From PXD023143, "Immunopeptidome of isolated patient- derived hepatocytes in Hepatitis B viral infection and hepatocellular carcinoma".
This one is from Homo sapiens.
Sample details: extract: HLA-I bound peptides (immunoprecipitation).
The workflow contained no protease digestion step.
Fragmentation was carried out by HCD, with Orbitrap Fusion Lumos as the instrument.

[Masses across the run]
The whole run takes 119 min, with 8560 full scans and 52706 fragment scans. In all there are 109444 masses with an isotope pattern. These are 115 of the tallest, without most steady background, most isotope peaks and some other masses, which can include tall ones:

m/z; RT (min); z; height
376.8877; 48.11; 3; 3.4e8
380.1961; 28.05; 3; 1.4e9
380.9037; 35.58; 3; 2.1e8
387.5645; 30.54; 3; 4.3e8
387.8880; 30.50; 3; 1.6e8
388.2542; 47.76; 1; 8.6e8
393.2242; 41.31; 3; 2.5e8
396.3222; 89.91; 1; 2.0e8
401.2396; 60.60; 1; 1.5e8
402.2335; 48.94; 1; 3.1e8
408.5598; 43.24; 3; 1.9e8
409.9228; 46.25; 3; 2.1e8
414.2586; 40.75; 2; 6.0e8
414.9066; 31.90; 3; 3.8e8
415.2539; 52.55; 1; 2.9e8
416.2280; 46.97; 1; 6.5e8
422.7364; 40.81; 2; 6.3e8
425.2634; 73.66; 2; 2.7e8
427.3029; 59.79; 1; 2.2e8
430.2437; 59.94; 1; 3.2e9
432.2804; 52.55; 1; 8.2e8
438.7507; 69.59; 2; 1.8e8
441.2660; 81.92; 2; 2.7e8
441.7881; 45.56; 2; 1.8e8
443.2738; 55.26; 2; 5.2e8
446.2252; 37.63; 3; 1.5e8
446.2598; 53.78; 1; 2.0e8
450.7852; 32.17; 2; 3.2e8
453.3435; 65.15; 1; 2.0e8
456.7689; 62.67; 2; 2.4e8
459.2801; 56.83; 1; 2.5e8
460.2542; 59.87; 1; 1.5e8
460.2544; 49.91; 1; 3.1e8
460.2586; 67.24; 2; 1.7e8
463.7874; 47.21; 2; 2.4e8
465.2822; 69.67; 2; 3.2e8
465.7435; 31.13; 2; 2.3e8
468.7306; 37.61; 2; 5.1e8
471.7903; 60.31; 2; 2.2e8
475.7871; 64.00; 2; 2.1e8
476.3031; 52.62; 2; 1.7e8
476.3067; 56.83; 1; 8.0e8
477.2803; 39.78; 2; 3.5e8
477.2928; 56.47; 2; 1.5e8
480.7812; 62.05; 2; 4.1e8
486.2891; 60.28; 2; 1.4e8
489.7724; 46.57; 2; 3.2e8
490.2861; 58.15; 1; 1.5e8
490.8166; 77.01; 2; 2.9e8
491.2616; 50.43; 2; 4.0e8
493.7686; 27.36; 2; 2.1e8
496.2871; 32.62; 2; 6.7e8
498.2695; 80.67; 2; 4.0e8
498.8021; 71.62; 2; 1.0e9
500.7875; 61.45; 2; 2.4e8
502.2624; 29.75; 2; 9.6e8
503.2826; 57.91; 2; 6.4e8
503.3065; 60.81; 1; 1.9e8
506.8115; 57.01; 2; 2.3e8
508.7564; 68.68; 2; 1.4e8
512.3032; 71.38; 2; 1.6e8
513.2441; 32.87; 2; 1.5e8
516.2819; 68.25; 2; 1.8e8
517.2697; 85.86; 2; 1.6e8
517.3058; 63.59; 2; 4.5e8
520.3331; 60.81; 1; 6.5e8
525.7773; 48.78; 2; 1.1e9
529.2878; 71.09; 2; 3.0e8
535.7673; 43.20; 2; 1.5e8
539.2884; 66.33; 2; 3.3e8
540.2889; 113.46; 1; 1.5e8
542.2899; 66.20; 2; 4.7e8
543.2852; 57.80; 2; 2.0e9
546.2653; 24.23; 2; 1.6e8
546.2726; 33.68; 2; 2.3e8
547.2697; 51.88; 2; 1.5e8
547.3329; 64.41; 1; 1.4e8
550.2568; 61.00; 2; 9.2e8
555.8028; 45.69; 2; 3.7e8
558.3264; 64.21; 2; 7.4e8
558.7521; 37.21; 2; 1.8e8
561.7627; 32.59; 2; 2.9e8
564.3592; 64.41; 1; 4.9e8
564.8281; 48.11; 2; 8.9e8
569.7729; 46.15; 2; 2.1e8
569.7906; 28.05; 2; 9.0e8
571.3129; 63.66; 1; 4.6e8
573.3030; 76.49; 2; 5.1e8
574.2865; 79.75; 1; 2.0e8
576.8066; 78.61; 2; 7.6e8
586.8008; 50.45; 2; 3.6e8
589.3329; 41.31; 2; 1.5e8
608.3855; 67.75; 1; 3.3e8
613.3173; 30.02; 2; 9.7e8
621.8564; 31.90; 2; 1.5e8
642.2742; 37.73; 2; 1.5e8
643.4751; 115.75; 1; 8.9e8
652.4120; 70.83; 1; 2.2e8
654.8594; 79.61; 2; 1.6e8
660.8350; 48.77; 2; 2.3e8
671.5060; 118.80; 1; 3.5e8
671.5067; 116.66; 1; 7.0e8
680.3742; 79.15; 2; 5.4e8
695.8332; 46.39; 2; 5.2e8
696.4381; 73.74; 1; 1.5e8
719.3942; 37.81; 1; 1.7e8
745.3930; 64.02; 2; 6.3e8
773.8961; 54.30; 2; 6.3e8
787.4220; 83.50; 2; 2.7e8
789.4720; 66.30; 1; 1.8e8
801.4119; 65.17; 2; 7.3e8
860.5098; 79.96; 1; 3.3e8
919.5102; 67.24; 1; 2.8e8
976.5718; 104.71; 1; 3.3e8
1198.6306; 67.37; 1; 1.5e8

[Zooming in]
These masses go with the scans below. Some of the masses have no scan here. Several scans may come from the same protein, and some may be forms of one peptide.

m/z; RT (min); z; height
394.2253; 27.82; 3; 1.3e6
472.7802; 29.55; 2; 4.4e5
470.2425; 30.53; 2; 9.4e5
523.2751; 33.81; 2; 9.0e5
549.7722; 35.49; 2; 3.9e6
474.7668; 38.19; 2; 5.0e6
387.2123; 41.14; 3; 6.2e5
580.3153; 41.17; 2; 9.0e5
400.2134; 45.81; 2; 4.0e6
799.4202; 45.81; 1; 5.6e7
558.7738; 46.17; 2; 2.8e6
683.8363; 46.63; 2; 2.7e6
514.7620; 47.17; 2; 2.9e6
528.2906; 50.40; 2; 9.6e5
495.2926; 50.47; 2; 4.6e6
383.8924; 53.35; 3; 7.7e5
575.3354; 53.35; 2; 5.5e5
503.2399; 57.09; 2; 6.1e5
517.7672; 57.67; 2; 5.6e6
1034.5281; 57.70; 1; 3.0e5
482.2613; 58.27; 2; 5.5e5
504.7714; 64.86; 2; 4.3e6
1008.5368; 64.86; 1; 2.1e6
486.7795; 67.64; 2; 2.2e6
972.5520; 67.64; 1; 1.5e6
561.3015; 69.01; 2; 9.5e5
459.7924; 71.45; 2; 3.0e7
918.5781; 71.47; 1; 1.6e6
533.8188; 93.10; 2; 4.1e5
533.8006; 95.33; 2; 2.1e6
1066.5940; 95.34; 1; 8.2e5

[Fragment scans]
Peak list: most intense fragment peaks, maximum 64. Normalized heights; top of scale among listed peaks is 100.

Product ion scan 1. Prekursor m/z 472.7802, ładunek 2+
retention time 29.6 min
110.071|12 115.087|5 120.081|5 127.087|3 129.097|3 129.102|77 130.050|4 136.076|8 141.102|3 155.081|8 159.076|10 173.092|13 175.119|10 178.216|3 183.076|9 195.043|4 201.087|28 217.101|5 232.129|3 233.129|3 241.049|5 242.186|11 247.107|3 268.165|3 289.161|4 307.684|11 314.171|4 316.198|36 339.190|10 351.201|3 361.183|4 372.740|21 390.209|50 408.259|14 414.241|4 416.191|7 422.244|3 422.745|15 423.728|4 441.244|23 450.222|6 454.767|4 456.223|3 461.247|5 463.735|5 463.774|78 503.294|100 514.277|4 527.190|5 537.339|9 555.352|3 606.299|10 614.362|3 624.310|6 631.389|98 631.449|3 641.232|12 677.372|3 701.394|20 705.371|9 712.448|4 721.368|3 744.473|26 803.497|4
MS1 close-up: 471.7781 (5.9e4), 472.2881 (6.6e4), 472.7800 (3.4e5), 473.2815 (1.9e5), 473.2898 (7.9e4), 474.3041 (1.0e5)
Marked peaks: 175.119 -> y1 | 289.161 -> y2 | 390.209 -> y3 | 503.294 -> y4 | 631.389 -> y5 | 316.198 -> y5(2+) | 744.473 -> y6 | 372.740 -> y6(2+) | 408.259 -> y7(2+) | 201.087 -> b2 | 314.171 -> b3 | 555.352 -> b5 | 614.362 -> y5-NH3 | 307.684 -> y5-NH3(2+) | 183.076 -> b2-H2O | 537.339 -> b5-H2O | 173.092 -> a2 | 463.774 -> p-H2O(2+) | 242.186 -> internal-IK
Best candidate: EAIKITNR
Confidence: very strong
Could also be: nothing close

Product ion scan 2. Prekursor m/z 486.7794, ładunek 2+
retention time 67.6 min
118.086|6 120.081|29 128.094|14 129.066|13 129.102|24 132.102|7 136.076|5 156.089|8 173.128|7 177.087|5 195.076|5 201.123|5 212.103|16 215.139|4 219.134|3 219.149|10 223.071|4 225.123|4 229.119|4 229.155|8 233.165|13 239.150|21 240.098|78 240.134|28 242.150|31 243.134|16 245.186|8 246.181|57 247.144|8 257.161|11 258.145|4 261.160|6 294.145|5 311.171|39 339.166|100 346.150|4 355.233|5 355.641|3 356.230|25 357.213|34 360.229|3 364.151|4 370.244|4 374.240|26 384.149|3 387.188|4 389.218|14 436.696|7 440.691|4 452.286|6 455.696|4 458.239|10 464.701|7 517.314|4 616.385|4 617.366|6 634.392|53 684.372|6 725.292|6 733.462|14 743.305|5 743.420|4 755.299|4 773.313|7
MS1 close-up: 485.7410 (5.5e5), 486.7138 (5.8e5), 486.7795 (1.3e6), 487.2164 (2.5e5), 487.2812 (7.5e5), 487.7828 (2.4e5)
Marked peaks: 118.086 -> y1 | 246.181 -> y2 | 374.240 -> y3 | 634.392 -> y5 | 733.462 -> y6 | 240.098 -> b2 | 339.166 -> b3 | 229.155 -> y2-NH3 | 356.230 -> y3-H2O | 357.213 -> y3-NH3 | 617.366 -> y5-NH3 | 223.071 -> b2-NH3 | 212.103 -> a2 | 311.171 -> a3 | 219.149 -> internal-VF-CO | 233.165 -> internal-FI-CO | 242.150 -> internal-IQ | 247.144 -> internal-VF | 257.161 -> internal-QK | 261.160 -> internal-FI | 360.229 -> internal-VFI | 370.244 -> internal-IQK | 389.218 -> internal-FIQ | 517.314 -> internal-FIQK | 120.081 -> immonium F
Best candidate: (-17.03)-QQVFIQKV
Confidence: very strong
Could also be: nothing close

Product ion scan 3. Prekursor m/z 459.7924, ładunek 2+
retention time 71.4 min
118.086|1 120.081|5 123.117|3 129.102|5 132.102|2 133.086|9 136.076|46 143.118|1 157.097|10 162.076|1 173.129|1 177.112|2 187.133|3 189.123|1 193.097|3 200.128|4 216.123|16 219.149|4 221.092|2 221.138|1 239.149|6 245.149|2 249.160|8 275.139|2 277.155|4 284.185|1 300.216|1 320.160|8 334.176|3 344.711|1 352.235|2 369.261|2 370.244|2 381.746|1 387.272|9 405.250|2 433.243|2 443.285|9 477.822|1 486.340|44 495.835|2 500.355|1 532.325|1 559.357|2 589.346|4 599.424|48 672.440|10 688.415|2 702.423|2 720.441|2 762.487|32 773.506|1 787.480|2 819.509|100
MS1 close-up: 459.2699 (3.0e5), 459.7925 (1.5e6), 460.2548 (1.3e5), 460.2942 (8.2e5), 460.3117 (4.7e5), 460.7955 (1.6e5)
Marked peaks: 118.086 -> y1 | 387.272 -> y3 | 486.340 -> y4 | 599.424 -> y5 | 300.216 -> y5(2+) | 762.487 -> y6 | 381.746 -> y6(2+) | 819.509 -> y7 | 157.097 -> b2 | 320.160 -> b3 | 433.243 -> b4 | 688.415 -> b6 | 344.711 -> b6(2+) | 369.261 -> y3-H2O | 370.244 -> y3-NH3 | 129.102 -> a2 | 405.250 -> a4 | 193.097 -> internal-GY-CO | 221.092 -> internal-GY | 249.160 -> internal-YL-CO | 277.155 -> internal-YL | 334.176 -> internal-GYL | 532.325 -> internal-YLVR | 136.076 -> immonium Y
Best candidate: VGYLVRLV
Confidence: very strong
Could also be: nothing close

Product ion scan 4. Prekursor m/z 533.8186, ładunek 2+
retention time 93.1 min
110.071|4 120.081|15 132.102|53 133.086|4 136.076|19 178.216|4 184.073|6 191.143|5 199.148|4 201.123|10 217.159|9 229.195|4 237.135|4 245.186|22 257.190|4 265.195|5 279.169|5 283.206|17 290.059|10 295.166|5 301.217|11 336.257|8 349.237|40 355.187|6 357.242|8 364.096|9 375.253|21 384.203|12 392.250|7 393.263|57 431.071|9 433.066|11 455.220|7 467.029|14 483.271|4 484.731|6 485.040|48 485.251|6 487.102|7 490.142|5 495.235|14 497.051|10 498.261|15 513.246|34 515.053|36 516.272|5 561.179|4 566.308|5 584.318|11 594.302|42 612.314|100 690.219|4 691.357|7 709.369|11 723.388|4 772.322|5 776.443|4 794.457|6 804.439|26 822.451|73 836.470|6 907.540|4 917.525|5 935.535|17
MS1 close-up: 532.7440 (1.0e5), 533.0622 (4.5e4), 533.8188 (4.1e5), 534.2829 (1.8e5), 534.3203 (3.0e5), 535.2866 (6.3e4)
Marked peaks: 132.102 -> y1 | 245.186 -> y2 | 513.246 -> b4 | 612.314 -> b5 | 709.369 -> b6 | 355.187 -> b6(2+) | 822.451 -> b7 | 935.535 -> b8 | 495.235 -> b4-H2O | 594.302 -> b5-H2O | 691.357 -> b6-H2O | 804.439 -> b7-H2O | 917.525 -> b8-H2O | 201.123 -> a2 | 485.251 -> a4 | 584.318 -> a5 | 794.457 -> a7 | 907.540 -> a8 | 237.135 -> internal-HV | 384.203 -> internal-VFH | 483.271 -> internal-VFHV | 110.071 -> immonium H | 120.081 -> immonium F
Best candidate: EVFHVPLLL
Confidence: very strong
Could also be: nothing close

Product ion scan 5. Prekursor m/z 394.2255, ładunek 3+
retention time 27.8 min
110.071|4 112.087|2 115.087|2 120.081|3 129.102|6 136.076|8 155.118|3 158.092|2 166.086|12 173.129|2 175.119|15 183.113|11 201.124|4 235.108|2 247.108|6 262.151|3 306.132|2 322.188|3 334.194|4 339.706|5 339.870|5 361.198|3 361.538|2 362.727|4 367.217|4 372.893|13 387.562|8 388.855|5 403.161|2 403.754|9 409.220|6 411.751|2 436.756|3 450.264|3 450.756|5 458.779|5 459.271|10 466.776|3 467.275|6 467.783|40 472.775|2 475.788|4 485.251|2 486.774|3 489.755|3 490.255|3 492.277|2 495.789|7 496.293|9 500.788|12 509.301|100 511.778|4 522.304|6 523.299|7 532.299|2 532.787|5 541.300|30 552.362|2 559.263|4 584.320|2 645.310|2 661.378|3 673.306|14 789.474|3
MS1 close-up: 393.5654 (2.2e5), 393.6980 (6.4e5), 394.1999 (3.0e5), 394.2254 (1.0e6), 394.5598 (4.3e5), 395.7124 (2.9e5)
Marked peaks: 175.119 -> y1 | 322.188 -> y2 | 409.220 -> y3 | 522.304 -> y4 | 339.706 -> y5(2+) | 403.754 -> y6(2+) | 467.783 -> y7(2+) | 541.300 -> y8(2+) | 247.108 -> b2 | 158.092 -> y1-NH3 | 661.378 -> y5-NH3 | 789.474 -> y6-NH3 | 458.779 -> y7-H2O(2+) | 459.271 -> y7-NH3(2+) | 509.301 -> y8-CH4SO(2+) | 532.299 -> y8-H2O(2+) | 532.787 -> y8-NH3(2+) | 183.113 -> b2-CH4SO | 485.251 -> b4-H2O | 372.893 -> p-CH4SO(3+) | 112.087 -> immonium R-NH3 | 120.081 -> immonium F
Best candidate: VM(+15.99)QKRISFR
Confidence: very strong
Could also be: nothing close

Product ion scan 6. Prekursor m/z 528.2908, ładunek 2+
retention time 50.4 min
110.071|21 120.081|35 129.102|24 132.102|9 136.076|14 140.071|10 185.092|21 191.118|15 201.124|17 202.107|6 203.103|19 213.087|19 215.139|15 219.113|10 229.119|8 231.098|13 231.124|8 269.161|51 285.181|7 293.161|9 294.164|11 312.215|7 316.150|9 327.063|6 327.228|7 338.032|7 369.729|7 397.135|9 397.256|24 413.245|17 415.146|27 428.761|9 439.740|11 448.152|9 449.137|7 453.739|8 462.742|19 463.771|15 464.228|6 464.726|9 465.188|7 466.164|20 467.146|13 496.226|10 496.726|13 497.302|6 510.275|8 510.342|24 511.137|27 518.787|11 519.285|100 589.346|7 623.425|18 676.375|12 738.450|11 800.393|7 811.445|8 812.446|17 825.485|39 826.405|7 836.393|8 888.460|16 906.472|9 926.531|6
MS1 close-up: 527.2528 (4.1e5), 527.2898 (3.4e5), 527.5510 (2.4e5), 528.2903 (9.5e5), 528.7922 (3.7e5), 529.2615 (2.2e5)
Marked peaks: 132.102 -> y1 | 269.161 -> y2 | 397.256 -> y3 | 510.342 -> y4 | 623.425 -> y5 | 312.215 -> y5(2+) | 738.450 -> y6 | 369.729 -> y6(2+) | 825.485 -> y7 | 413.245 -> y7(2+) | 926.531 -> y8 | 463.771 -> y8(2+) | 231.098 -> b2 | 462.742 -> b8(2+) | 213.087 -> b2-H2O | 415.146 -> b4-H2O | 906.472 -> b8-H2O | 453.739 -> b8-H2O(2+) | 203.103 -> a2 | 519.285 -> p-H2O(2+) | 201.124 -> internal-DL-CO | 229.119 -> internal-DL | 316.150 -> internal-SDL | 110.071 -> immonium H
Best candidate: ETSDLIKHL
Confidence: very strong
Could also be: nothing close

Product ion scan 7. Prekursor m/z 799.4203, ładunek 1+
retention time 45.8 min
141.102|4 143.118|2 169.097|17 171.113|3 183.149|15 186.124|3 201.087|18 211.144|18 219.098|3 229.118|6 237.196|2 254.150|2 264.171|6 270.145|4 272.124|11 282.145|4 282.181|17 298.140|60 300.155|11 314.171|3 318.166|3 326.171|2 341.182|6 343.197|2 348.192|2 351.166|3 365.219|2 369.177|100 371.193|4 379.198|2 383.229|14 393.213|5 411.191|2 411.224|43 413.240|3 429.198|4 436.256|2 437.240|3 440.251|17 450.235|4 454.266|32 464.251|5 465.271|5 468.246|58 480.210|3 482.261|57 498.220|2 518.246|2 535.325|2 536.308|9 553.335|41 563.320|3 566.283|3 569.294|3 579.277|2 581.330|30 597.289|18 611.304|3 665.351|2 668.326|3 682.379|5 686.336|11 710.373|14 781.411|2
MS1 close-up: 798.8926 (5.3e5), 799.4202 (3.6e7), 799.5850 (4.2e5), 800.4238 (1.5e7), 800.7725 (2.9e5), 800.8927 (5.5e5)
Marked peaks: 219.098 -> y2 | 318.166 -> y3 | 518.246 -> y5 | 686.336 -> y7 | 211.144 -> b2 | 282.181 -> b3 | 411.224 -> b4 | 482.261 -> b5 | 581.330 -> b6 | 710.373 -> b7 | 201.087 -> y2-H2O | 300.155 -> y3-H2O | 371.193 -> y4-H2O | 668.326 -> y7-H2O | 393.213 -> b4-H2O | 464.251 -> b5-H2O | 563.320 -> b6-H2O | 183.149 -> a2 | 383.229 -> a4 | 454.266 -> a5 | 553.335 -> a6 | 682.379 -> a7 | 781.411 -> p-H2O | 272.124 -> internal-AEA | 298.140 -> internal-PAE | 369.177 -> internal-PAEA | 429.198 -> internal-EAVE | 468.246 -> internal-PAEAV | 597.289 -> internal-PAEAVE
Best candidate: LPAEAVEA
Confidence: very strong
Could also be: nothing close

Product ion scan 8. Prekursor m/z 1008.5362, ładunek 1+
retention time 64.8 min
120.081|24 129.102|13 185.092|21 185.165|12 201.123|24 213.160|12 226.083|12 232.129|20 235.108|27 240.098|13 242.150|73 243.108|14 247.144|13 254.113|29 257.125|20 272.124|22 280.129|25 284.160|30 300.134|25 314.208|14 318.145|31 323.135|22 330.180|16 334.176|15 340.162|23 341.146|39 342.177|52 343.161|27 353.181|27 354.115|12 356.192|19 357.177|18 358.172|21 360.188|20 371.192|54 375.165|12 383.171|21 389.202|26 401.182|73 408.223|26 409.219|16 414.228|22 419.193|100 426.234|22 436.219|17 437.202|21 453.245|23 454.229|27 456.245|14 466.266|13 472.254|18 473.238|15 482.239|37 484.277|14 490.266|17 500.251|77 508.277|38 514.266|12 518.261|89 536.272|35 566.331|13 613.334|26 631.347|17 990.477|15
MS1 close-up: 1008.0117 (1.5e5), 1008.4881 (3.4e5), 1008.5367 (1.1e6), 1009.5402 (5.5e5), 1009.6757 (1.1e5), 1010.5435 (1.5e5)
Marked peaks: 232.129 -> y2 | 360.188 -> y3 | 235.108 -> b2 | 437.202 -> b4 | 536.272 -> b5 | 342.177 -> y3-H2O | 456.245 -> y4-NH3 | 419.193 -> b4-H2O | 518.261 -> b5-H2O | 631.347 -> b6-H2O | 508.277 -> a5 | 314.208 -> internal-TVI | 356.192 -> internal-IQN | 389.202 -> internal-STTV | 120.081 -> immonium F
Best candidate: FSTTVIQNV
Confidence: very strong
Could also be: nothing close

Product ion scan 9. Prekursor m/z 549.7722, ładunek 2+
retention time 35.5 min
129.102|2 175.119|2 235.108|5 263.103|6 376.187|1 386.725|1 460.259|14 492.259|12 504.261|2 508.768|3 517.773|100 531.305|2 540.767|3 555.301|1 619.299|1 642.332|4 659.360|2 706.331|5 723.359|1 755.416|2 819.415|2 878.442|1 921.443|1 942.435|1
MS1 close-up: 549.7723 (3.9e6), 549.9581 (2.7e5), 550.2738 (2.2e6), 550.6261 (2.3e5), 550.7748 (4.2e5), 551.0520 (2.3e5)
Marked peaks: 175.119 -> y1 | 723.359 -> y6 | 492.259 -> y8(2+) | 263.103 -> b2 | 376.187 -> b3 | 619.299 -> y5-NH3 | 659.360 -> y6-CH4SO | 706.331 -> y6-NH3 | 819.415 -> y7-NH3 | 460.259 -> y8-CH4SO(2+) | 235.108 -> a2 | 517.773 -> p-CH4SO(2+) | 540.767 -> p-H2O(2+)
Best candidate: DFISGTRM(+15.99)R
Confidence: very strong
Could also be: nothing close

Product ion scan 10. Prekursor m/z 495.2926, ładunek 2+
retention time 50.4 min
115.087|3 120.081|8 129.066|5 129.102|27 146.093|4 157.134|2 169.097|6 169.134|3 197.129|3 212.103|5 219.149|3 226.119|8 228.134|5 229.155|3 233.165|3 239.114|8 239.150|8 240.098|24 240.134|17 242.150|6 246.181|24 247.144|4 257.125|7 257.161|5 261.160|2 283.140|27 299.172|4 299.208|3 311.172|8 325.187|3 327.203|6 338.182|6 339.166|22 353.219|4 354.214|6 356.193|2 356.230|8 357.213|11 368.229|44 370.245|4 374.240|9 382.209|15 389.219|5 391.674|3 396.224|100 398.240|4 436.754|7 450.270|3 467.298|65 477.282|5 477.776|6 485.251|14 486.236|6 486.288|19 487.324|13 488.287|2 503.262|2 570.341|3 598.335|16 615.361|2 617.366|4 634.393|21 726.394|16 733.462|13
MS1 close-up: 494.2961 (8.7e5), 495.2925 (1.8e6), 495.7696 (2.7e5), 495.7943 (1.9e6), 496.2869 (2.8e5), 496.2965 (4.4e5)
Compared with scan 2, this peptide measures about 17.03 Da heavier. Recurring here: that scan's y2, y3, y5 and y6. Shifted by that mass: that scan's b2 to 257.125, b3 to 356.193.
Marked peaks: 246.181 -> y2 | 374.240 -> y3 | 487.324 -> y4 | 634.393 -> y5 | 733.462 -> y6 | 257.125 -> b2 | 356.193 -> b3 | 503.262 -> b4 | 436.754 -> b7(2+) | 229.155 -> y2-NH3 | 356.230 -> y3-H2O | 357.213 -> y3-NH3 | 617.366 -> y5-NH3 | 239.114 -> b2-H2O | 240.098 -> b2-NH3 | 338.182 -> b3-H2O | 339.166 -> b3-NH3 | 485.251 -> b4-H2O | 486.236 -> b4-NH3 | 598.335 -> b5-H2O | 726.394 -> b6-H2O | 486.288 -> p-H2O(2+) | 370.245 -> internal-IQK | 389.219 -> internal-FIQ | 488.287 -> internal-QVFI | 120.081 -> immonium F
Best candidate: QQVFIQKV
Confidence: very strong
Could also be: nothing close

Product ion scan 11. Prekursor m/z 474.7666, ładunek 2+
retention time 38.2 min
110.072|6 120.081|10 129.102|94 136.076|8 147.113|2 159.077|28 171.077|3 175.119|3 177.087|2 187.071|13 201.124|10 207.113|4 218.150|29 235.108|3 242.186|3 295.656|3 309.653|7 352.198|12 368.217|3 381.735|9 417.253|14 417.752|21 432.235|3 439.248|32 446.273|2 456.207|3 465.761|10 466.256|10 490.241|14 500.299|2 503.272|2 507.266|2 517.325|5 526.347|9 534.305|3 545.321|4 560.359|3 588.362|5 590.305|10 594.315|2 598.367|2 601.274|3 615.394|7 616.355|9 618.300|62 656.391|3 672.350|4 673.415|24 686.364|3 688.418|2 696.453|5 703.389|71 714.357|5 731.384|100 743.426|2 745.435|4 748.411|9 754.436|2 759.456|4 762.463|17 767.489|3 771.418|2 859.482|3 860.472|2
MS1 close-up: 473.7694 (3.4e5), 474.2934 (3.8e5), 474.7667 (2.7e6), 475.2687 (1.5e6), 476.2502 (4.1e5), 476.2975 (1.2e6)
Marked peaks: 218.150 -> y2 | 615.394 -> y5 | 762.463 -> y6 | 381.735 -> y6(2+) | 417.253 -> y7(2+) | 187.071 -> b2 | 490.241 -> b4 | 618.300 -> b5 | 309.653 -> b5(2+) | 731.384 -> b6 | 859.482 -> b7 | 201.124 -> y2-NH3 | 598.367 -> y5-NH3 | 745.435 -> y6-NH3 | 601.274 -> b5-NH3 | 714.357 -> b6-NH3 | 159.077 -> a2 | 590.305 -> a5 | 703.389 -> a6 | 465.761 -> p-H2O(2+) | 466.256 -> p-NH3(2+) | 242.186 -> internal-IK | 432.235 -> internal-FRQ | 503.272 -> internal-AFRQ | 526.347 -> internal-RQIK | 545.321 -> internal-FRQI | 120.081 -> immonium F
Best candidate: DAFRQIKA
Confidence: very strong
Could also be: nothing close

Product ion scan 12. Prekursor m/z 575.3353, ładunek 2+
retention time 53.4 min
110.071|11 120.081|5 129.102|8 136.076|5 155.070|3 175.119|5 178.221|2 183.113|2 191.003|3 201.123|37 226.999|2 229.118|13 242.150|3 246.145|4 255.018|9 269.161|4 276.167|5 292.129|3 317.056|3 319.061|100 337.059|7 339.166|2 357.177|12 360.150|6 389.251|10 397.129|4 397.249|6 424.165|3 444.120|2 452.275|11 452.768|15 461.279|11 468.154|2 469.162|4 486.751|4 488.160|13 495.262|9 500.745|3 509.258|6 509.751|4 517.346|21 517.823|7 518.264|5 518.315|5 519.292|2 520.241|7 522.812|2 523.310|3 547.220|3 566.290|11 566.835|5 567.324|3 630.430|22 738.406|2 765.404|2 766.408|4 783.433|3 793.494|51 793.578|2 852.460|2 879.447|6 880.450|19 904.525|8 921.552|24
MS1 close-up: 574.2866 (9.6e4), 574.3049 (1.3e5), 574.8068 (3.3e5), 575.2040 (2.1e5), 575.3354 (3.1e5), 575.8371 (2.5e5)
Marked peaks: 175.119 -> y1 | 276.167 -> y2 | 389.251 -> y3 | 517.346 -> y4 | 630.430 -> y5 | 793.494 -> y6 | 397.249 -> y6(2+) | 921.552 -> y7 | 461.279 -> y7(2+) | 517.823 -> y8(2+) | 229.118 -> b2 | 357.177 -> b3 | 520.241 -> b4 | 904.525 -> y7-NH3 | 452.275 -> y7-H2O(2+) | 452.768 -> y7-NH3(2+) | 339.166 -> b3-H2O | 201.123 -> a2 | 242.150 -> internal-LQ | 292.129 -> internal-QY | 136.076 -> immonium Y
Best candidate: DLQYIKITR
Confidence: very strong
Could also be: nothing close

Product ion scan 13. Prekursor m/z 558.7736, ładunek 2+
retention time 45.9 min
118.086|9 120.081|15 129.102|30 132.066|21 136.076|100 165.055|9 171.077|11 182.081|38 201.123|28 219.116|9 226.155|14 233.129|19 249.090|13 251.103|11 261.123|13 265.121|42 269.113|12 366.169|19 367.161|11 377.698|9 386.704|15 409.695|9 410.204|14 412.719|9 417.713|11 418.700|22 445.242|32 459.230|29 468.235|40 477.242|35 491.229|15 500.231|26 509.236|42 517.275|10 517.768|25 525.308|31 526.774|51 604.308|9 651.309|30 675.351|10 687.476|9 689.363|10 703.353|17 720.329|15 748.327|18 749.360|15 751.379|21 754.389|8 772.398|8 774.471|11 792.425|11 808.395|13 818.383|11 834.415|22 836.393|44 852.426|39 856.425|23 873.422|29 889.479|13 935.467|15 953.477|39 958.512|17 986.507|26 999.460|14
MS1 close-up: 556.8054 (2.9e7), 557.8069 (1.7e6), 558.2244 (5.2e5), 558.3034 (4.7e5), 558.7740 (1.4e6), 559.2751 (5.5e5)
Marked peaks: 118.086 -> y1 | 265.121 -> y2 | 366.169 -> y3 | 856.425 -> y7 | 953.477 -> y8 | 477.242 -> y8(2+) | 261.123 -> b2 | 517.275 -> b4 | 604.308 -> b5 | 751.379 -> b6 | 852.426 -> b7 | 999.460 -> b8 | 500.231 -> b8(2+) | 201.123 -> y2-CH4SO | 792.425 -> y7-CH4SO | 889.479 -> y8-CH4SO | 935.467 -> y8-H2O | 445.242 -> y8-CH4SO(2+) | 468.235 -> y8-H2O(2+) | 834.415 -> b7-H2O | 417.713 -> b7-H2O(2+) | 491.229 -> b8-H2O(2+) | 233.129 -> a2 | 526.774 -> p-CH4SO(2+) | 689.363 -> internal-PKQSFT | 120.081 -> immonium F | 136.076 -> immonium Y
Best candidate: YPKQSFTM(+15.99)V
Confidence: very strong
Could also be: nothing close

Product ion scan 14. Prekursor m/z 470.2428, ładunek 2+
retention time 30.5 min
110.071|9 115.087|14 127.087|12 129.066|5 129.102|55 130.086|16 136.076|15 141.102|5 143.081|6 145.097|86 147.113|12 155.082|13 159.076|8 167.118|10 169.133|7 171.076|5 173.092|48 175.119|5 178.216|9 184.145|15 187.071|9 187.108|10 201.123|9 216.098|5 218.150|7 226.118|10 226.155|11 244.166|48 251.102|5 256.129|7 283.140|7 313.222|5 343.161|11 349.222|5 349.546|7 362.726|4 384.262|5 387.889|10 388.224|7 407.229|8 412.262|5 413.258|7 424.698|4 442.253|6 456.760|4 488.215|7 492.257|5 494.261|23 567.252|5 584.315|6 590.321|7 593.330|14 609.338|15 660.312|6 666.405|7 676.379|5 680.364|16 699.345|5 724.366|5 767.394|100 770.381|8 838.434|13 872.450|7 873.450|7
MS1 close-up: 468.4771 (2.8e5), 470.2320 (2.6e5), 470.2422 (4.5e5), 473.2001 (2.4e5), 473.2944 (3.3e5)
Marked peaks: 147.113 -> y1 | 244.166 -> y2 | 407.229 -> y3 | 494.261 -> y4 | 593.330 -> y5 | 680.364 -> y6 | 767.394 -> y7 | 838.434 -> y8 | 173.092 -> b2 | 129.102 -> y1-H2O | 130.086 -> y1-NH3 | 226.155 -> y2-H2O | 155.082 -> b2-H2O | 145.097 -> a2 | 159.076 -> internal-AS | 187.108 -> internal-SV | 251.102 -> internal-SY | 136.076 -> immonium Y
Best candidate: TASSVSYPK
Confidence: very strong
Could also be: nothing close

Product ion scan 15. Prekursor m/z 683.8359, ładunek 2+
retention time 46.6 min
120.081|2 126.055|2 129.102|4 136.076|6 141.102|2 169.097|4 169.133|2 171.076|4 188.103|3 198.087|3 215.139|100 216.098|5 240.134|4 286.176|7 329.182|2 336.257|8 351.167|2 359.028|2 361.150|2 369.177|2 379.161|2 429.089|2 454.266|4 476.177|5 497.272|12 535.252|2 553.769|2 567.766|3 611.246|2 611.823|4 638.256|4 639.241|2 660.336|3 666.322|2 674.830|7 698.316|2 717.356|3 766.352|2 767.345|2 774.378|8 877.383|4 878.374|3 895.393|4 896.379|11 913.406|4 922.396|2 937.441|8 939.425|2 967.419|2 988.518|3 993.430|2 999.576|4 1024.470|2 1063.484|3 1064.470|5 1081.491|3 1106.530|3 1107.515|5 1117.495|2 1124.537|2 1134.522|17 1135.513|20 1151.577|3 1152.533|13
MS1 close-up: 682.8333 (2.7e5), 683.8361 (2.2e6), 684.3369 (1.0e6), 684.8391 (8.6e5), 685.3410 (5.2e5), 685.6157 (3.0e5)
Marked peaks: 215.139 -> y2 | 286.176 -> y3 | 454.266 -> y5 | 988.518 -> y10 | 1151.577 -> y11 | 216.098 -> b2 | 379.161 -> b3 | 913.406 -> b8 | 1081.491 -> b10 | 1152.533 -> b11 | 198.087 -> b2-H2O | 361.150 -> b3-H2O | 476.177 -> b5-NH3 | 638.256 -> b6-H2O | 639.241 -> b6-NH3 | 766.352 -> b7-H2O | 895.393 -> b8-H2O | 896.379 -> b8-NH3 | 993.430 -> b9-NH3 | 1063.484 -> b10-H2O | 1064.470 -> b10-NH3 | 1134.522 -> b11-H2O | 1135.513 -> b11-NH3 | 567.766 -> b11-H2O(2+) | 188.103 -> a2 | 351.167 -> a3 | 1124.537 -> a11 | 674.830 -> p-H2O(2+) | 141.102 -> internal-PA-CO | 169.097 -> internal-PA | 240.134 -> internal-PAA | 369.177 -> internal-EPAA | 136.076 -> immonium Y
Best candidate: QSYGGYKEPAAPV
Confidence: strong
Could also be: nothing close

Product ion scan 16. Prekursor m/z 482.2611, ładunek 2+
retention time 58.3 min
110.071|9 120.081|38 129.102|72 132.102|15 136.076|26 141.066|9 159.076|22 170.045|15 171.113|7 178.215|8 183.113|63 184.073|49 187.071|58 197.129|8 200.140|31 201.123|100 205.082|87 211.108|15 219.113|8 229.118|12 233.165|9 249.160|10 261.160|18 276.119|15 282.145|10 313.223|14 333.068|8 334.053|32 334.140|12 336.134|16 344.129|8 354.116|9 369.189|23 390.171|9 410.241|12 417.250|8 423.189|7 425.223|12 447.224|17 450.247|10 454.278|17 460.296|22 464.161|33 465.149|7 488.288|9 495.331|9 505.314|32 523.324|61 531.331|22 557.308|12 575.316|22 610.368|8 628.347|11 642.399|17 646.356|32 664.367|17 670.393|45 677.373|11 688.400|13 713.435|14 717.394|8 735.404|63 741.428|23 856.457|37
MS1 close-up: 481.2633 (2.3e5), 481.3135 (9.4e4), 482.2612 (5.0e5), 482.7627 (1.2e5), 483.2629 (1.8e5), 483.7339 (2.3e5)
Marked peaks: 205.082 -> y2 | 276.119 -> y3 | 423.189 -> y4 | 664.367 -> y6 | 735.404 -> y7 | 229.118 -> b2 | 688.400 -> b6 | 187.071 -> y2-H2O | 646.356 -> y6-H2O | 717.394 -> y7-H2O | 211.108 -> b2-H2O | 282.145 -> b3-H2O | 410.241 -> b4-H2O | 523.324 -> b5-H2O | 670.393 -> b6-H2O | 741.428 -> b7-H2O | 856.457 -> b8-H2O | 201.123 -> a2 | 171.113 -> internal-VA | 200.140 -> internal-AK | 219.113 -> internal-FA | 233.165 -> internal-LF-CO | 261.160 -> internal-LF | 313.223 -> internal-AKL | 334.140 -> internal-FAD | 447.224 -> internal-LFAD | 120.081 -> immonium F
Best candidate: EVAKLFADA
Confidence: very strong
Could also be: nothing close

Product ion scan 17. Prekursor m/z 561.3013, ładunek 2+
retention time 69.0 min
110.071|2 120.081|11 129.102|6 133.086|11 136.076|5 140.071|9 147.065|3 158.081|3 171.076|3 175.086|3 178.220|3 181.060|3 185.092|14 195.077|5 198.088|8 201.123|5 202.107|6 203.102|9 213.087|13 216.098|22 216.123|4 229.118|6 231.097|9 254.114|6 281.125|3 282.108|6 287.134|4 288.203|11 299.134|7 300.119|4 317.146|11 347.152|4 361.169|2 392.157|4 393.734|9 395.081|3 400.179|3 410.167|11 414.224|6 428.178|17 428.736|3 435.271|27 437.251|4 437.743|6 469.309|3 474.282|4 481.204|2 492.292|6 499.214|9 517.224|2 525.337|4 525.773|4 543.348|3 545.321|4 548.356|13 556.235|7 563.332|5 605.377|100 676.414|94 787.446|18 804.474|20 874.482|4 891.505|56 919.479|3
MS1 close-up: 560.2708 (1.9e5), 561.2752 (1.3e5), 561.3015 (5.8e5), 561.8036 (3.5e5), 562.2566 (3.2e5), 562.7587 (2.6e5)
Marked peaks: 288.203 -> y2 | 435.271 -> y3 | 548.356 -> y4 | 605.377 -> y5 | 676.414 -> y6 | 804.474 -> y7 | 891.505 -> y8 | 231.097 -> b2 | 517.224 -> b5 | 787.446 -> y7-NH3 | 874.482 -> y8-NH3 | 437.251 -> y8-H2O(2+) | 437.743 -> y8-NH3(2+) | 213.087 -> b2-H2O | 300.119 -> b3-H2O | 428.178 -> b4-H2O | 499.214 -> b5-H2O | 556.235 -> b6-H2O | 203.102 -> a2 | 198.088 -> internal-SQ-H2O | 216.098 -> internal-SQ | 287.134 -> internal-SQA | 299.134 -> internal-TSQ-H2O | 317.146 -> internal-TSQ | 474.282 -> internal-GLFR | 120.081 -> immonium F
Best candidate: ETSQAGLFRL
Confidence: very strong
Could also be: nothing close

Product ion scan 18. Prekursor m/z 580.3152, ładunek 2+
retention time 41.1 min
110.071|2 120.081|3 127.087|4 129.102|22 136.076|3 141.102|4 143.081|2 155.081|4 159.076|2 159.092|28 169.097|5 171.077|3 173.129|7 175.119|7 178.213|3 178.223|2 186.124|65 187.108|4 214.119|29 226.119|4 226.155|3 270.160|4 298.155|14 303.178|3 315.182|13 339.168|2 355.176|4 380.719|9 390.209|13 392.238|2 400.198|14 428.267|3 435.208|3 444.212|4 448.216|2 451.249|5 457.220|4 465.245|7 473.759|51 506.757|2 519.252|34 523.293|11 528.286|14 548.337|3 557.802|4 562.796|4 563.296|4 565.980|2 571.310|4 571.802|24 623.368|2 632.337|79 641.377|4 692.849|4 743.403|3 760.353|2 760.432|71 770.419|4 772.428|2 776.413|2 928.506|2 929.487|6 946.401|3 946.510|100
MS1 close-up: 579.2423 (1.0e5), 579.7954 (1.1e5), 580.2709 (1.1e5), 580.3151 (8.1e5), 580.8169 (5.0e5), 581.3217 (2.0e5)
Marked peaks: 175.119 -> y1 | 303.178 -> y2 | 390.209 -> y3 | 519.252 -> y4 | 632.337 -> y5 | 760.432 -> y6 | 380.719 -> y6(2+) | 946.510 -> y7 | 473.759 -> y7(2+) | 523.293 -> y8(2+) | 214.119 -> b2 | 400.198 -> b3 | 641.377 -> b5 | 770.419 -> b6 | 743.403 -> y6-NH3 | 928.506 -> y7-H2O | 929.487 -> y7-NH3 | 465.245 -> y7-NH3(2+) | 623.368 -> b5-H2O | 186.124 -> a2 | 571.310 -> p-H2O(2+) | 571.802 -> p-NH3(2+) | 315.182 -> internal-WK | 428.267 -> internal-WKI | 159.092 -> immonium W
Best candidate: NVWKIESQR
Confidence: very strong
Could also be: nothing close

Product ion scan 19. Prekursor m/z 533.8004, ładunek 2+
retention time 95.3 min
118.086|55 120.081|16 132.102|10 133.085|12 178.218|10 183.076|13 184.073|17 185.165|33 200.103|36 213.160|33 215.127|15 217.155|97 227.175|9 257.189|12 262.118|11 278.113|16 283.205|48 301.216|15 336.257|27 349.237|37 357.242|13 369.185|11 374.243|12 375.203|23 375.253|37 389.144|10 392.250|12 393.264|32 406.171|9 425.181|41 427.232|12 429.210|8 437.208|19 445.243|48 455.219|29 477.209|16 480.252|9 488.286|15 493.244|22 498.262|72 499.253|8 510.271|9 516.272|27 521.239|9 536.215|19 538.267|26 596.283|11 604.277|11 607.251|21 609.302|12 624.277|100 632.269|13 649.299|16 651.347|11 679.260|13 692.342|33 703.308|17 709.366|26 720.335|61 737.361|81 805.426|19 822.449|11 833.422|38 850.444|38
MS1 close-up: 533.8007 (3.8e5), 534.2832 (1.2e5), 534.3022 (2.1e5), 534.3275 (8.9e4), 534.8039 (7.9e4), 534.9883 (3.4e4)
Marked peaks: 118.086 -> y1 | 217.155 -> y2 | 200.103 -> b2 | 477.209 -> b4 | 624.277 -> b5 | 737.361 -> b6 | 850.444 -> b7 | 183.076 -> b2-NH3 | 607.251 -> b5-NH3 | 720.335 -> b6-NH3 | 833.422 -> b7-NH3 | 596.283 -> a5 | 709.366 -> a6 | 822.449 -> a7 | 374.243 -> internal-FIL | 375.203 -> internal-NFI | 406.171 -> internal-QYN | 425.181 -> internal-YNF | 488.286 -> internal-NFIL | 538.267 -> internal-YNFI | 120.081 -> immonium F
Best candidate: AQYNFILVV
Confidence: very strong
Could also be: nothing close

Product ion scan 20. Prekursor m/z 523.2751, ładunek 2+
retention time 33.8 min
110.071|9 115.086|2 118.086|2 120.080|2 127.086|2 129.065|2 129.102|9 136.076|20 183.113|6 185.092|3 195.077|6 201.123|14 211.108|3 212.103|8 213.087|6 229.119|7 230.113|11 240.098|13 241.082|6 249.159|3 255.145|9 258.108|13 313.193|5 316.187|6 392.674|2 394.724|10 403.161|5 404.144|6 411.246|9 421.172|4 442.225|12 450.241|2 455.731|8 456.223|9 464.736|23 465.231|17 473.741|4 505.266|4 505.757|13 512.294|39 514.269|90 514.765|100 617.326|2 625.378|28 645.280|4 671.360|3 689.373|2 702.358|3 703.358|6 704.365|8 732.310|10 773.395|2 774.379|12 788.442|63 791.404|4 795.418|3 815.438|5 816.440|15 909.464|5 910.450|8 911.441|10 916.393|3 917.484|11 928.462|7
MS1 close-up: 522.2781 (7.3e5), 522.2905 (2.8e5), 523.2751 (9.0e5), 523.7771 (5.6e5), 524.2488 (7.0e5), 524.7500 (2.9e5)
Marked peaks: 118.086 -> y1 | 255.145 -> y2 | 411.246 -> y3 | 512.294 -> y4 | 625.378 -> y5 | 313.193 -> y5(2+) | 788.442 -> y6 | 394.724 -> y6(2+) | 917.484 -> y7 | 258.108 -> b2 | 421.172 -> b3 | 791.404 -> b6 | 928.462 -> b7 | 464.736 -> b7(2+) | 450.241 -> y7-H2O(2+) | 240.098 -> b2-H2O | 241.082 -> b2-NH3 | 403.161 -> b3-H2O | 404.144 -> b3-NH3 | 773.395 -> b6-H2O | 774.379 -> b6-NH3 | 910.450 -> b7-H2O | 911.441 -> b7-NH3 | 455.731 -> b7-H2O(2+) | 456.223 -> b7-NH3(2+) | 230.113 -> a2 | 514.269 -> p-H2O(2+) | 514.765 -> p-NH3(2+) | 110.071 -> immonium H | 136.076 -> immonium Y
Best candidate: QEYLTRHV
Confidence: very strong
Could also be: nothing close

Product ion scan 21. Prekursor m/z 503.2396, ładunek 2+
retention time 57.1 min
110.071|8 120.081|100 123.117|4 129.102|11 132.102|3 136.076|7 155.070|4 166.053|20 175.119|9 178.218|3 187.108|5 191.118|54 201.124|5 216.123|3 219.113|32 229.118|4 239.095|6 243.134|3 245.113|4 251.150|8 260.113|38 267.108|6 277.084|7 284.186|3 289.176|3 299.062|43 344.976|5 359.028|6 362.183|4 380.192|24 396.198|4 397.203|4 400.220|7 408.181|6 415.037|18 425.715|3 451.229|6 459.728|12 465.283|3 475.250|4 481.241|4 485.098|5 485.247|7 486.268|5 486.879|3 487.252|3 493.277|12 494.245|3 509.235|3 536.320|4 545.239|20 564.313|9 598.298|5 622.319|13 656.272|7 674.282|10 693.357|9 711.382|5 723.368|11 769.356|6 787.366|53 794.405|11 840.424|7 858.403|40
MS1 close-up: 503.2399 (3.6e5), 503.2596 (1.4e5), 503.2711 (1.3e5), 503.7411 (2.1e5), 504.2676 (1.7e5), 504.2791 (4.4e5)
Marked peaks: 166.053 -> y1 | 408.181 -> y3 | 545.239 -> y4 | 674.282 -> y5 | 787.366 -> y6 | 858.403 -> y7 | 219.113 -> b2 | 598.298 -> b5 | 711.382 -> b6 | 840.424 -> b7 | 277.084 -> y2-H2O | 481.241 -> y4-CH4SO | 656.272 -> y5-H2O | 723.368 -> y6-CH4SO | 769.356 -> y6-H2O | 794.405 -> y7-CH4SO | 191.118 -> a2 | 243.134 -> internal-LE | 251.150 -> internal-HL | 267.108 -> internal-EH | 362.183 -> internal-LEH-H2O | 380.192 -> internal-LEH | 451.229 -> internal-ALEH | 493.277 -> internal-LEHL | 509.235 -> internal-EHLE | 110.071 -> immonium H | 120.081 -> immonium F
Best candidate: FALEHLEM(+15.99)
Confidence: very strong
Could also be: nothing close

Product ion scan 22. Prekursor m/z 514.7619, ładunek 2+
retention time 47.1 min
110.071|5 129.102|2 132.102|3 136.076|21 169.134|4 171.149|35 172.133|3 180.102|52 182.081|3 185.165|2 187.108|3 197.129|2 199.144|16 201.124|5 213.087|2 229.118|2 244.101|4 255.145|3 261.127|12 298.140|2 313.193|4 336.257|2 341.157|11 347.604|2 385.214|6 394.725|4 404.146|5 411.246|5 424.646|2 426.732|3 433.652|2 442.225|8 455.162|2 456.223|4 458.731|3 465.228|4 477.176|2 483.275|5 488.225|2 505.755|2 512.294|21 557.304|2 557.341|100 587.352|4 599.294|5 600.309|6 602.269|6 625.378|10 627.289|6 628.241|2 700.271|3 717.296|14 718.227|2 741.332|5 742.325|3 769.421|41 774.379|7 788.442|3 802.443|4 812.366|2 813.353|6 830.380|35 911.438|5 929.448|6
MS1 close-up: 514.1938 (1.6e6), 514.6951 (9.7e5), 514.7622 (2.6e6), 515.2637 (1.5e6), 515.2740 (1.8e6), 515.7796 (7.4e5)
Compared with scan 20, this peptide measures about 17.03 Da lighter. Shared peaks include that scan's y2, y3, y4, y5, y5(2+), y6 and y6(2+). Moved by the same mass, divided by the ion's charge: that scan's b3 to 404.146, b6 to 774.379, b7 to 911.438, b7(2+) to 456.223.
Marked peaks: 255.145 -> y2 | 411.246 -> y3 | 512.294 -> y4 | 625.378 -> y5 | 313.193 -> y5(2+) | 788.442 -> y6 | 394.725 -> y6(2+) | 404.146 -> b3 | 774.379 -> b6 | 911.438 -> b7 | 456.223 -> b7(2+) | 213.087 -> a2 | 505.755 -> p-H2O(2+) | 110.071 -> immonium H | 136.076 -> immonium Y
Best candidate: (-17.03)-QEYLTRHV
Confidence: very strong
Could also be: nothing close
Likely also present: VVIDNFHNA (2+, m/z 514.76): 199.144 -> b2 | 341.157 -> y3 | 488.225 -> y4 | 602.269 -> y5 | 717.296 -> y6 | 830.380 -> y7 | 929.448 -> y8

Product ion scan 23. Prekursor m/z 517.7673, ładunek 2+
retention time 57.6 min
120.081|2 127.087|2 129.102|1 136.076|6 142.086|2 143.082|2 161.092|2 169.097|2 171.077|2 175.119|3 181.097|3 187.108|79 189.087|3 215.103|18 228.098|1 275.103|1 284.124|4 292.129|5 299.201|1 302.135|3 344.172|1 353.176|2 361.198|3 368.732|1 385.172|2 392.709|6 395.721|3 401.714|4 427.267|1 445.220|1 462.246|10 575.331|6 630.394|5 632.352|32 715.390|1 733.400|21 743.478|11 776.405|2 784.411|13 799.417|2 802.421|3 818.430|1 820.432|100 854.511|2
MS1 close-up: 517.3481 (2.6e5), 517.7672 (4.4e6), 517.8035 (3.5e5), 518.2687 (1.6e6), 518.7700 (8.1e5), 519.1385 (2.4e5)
Marked peaks: 175.119 -> y1 | 361.198 -> y2 | 462.246 -> y3 | 575.331 -> y4 | 632.352 -> y5 | 733.400 -> y6 | 820.432 -> y7 | 215.103 -> b2 | 302.135 -> b3 | 344.172 -> y2-NH3 | 445.220 -> y3-NH3 | 715.390 -> y6-H2O | 802.421 -> y7-H2O | 401.714 -> y7-H2O(2+) | 284.124 -> b3-H2O | 385.172 -> b4-H2O | 187.108 -> a2 | 161.092 -> internal-ST-CO | 171.077 -> internal-ST-H2O | 189.087 -> internal-ST
Best candidate: DVSTGLTWR
Confidence: very strong
Could also be: nothing close

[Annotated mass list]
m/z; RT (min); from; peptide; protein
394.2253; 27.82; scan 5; VM(+15.99)QKRISFR; EXOC3
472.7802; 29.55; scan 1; EAIKITNR; ATP6V1D
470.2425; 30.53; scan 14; TASSVSYPK; FZD8
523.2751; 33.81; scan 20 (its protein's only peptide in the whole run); QEYLTRHV; TGFBR2 (rests on one peptide)
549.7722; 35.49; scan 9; DFISGTRM(+15.99)R; PAPSS2
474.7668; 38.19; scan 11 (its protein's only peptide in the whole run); DAFRQIKA; CDC42BPA (rests on one peptide)
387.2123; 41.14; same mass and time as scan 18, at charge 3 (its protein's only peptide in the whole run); NVWKIESQR; KLKB1 (rests on one peptide)
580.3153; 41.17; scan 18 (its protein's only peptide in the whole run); NVWKIESQR; KLKB1 (rests on one peptide)
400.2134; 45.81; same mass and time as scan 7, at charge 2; LPAEAVEA; ADRM1
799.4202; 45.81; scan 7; LPAEAVEA; ADRM1
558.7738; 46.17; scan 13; YPKQSFTM(+15.99)V; LASP1
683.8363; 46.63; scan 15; QSYGGYKEPAAPV; LASP1
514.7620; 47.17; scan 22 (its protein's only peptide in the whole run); (-17.03)-QEYLTRHV; TGFBR2 (rests on one peptide)
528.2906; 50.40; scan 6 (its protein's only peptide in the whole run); ETSDLIKHL; ZNF483 (rests on one peptide)
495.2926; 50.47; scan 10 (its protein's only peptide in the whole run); QQVFIQKV; KCTD3 (or a close relative) (rests on one peptide)
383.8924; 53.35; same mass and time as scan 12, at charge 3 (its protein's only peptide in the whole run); DLQYIKITR; CNNM4 (rests on one peptide)
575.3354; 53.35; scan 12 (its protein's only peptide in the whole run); DLQYIKITR; CNNM4 (rests on one peptide)
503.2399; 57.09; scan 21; FALEHLEM(+15.99); POLE
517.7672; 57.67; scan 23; DVSTGLTWR; FZD8
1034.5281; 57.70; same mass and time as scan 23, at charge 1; DVSTGLTWR; FZD8
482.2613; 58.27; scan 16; EVAKLFADA; PAPSS2 (or a close relative)
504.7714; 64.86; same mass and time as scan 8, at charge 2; FSTTVIQNV; ATP6V1D
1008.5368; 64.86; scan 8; FSTTVIQNV; ATP6V1D
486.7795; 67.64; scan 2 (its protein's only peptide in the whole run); (-17.03)-QQVFIQKV; KCTD3 (or a close relative) (rests on one peptide)
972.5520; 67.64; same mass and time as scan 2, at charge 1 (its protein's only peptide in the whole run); (-17.03)-QQVFIQKV; KCTD3 (or a close relative) (rests on one peptide)
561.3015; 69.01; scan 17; ETSQAGLFRL; POLE
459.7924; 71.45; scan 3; VGYLVRLV; FZD8
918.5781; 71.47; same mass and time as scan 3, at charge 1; VGYLVRLV; FZD8
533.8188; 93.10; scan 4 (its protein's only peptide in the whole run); EVFHVPLLL; SCFD2 (rests on one peptide)
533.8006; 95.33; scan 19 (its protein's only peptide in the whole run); AQYNFILVV; TARS3 (or a close relative) (rests on one peptide)
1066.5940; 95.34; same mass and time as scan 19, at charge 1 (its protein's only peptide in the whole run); AQYNFILVV; TARS3 (or a close relative) (rests on one peptide)

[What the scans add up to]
- Scans 1 and 8: 2 peptides of V-type proton ATPase subunit D (ATP6V1D, Q9Y5K8). These scans cover residues 79-87 and 160-167 of its 247 residues.
- Scans 3, 14 and 23: 3 peptides of Frizzled-8 (FZD8, Q9H461). These scans cover residues 325-332, 668-676 and 679-687 of its 694 residues.
- Scans 9 and 16: 2 peptides of Bifunctional 3'-phosphoadenosine 5'-phosphosulfate synthase 2 (PAPSS2, O95340). These scans cover residues 105-113 and 574-582 of its 614 residues. 1 of the peptides could also come from a close relative.
- Scans 13 and 15: 2 peptides of LIM and SH3 domain protein 1 (LASP1, Q14847). These scans cover residues 57-65 and 181-193 of its 261 residues.
- Scans 17 and 21: 2 peptides of DNA polymerase epsilon catalytic subunit A (POLE, Q07864). These scans cover residues 1338-1347 and 1463-1470 of its 2286 residues.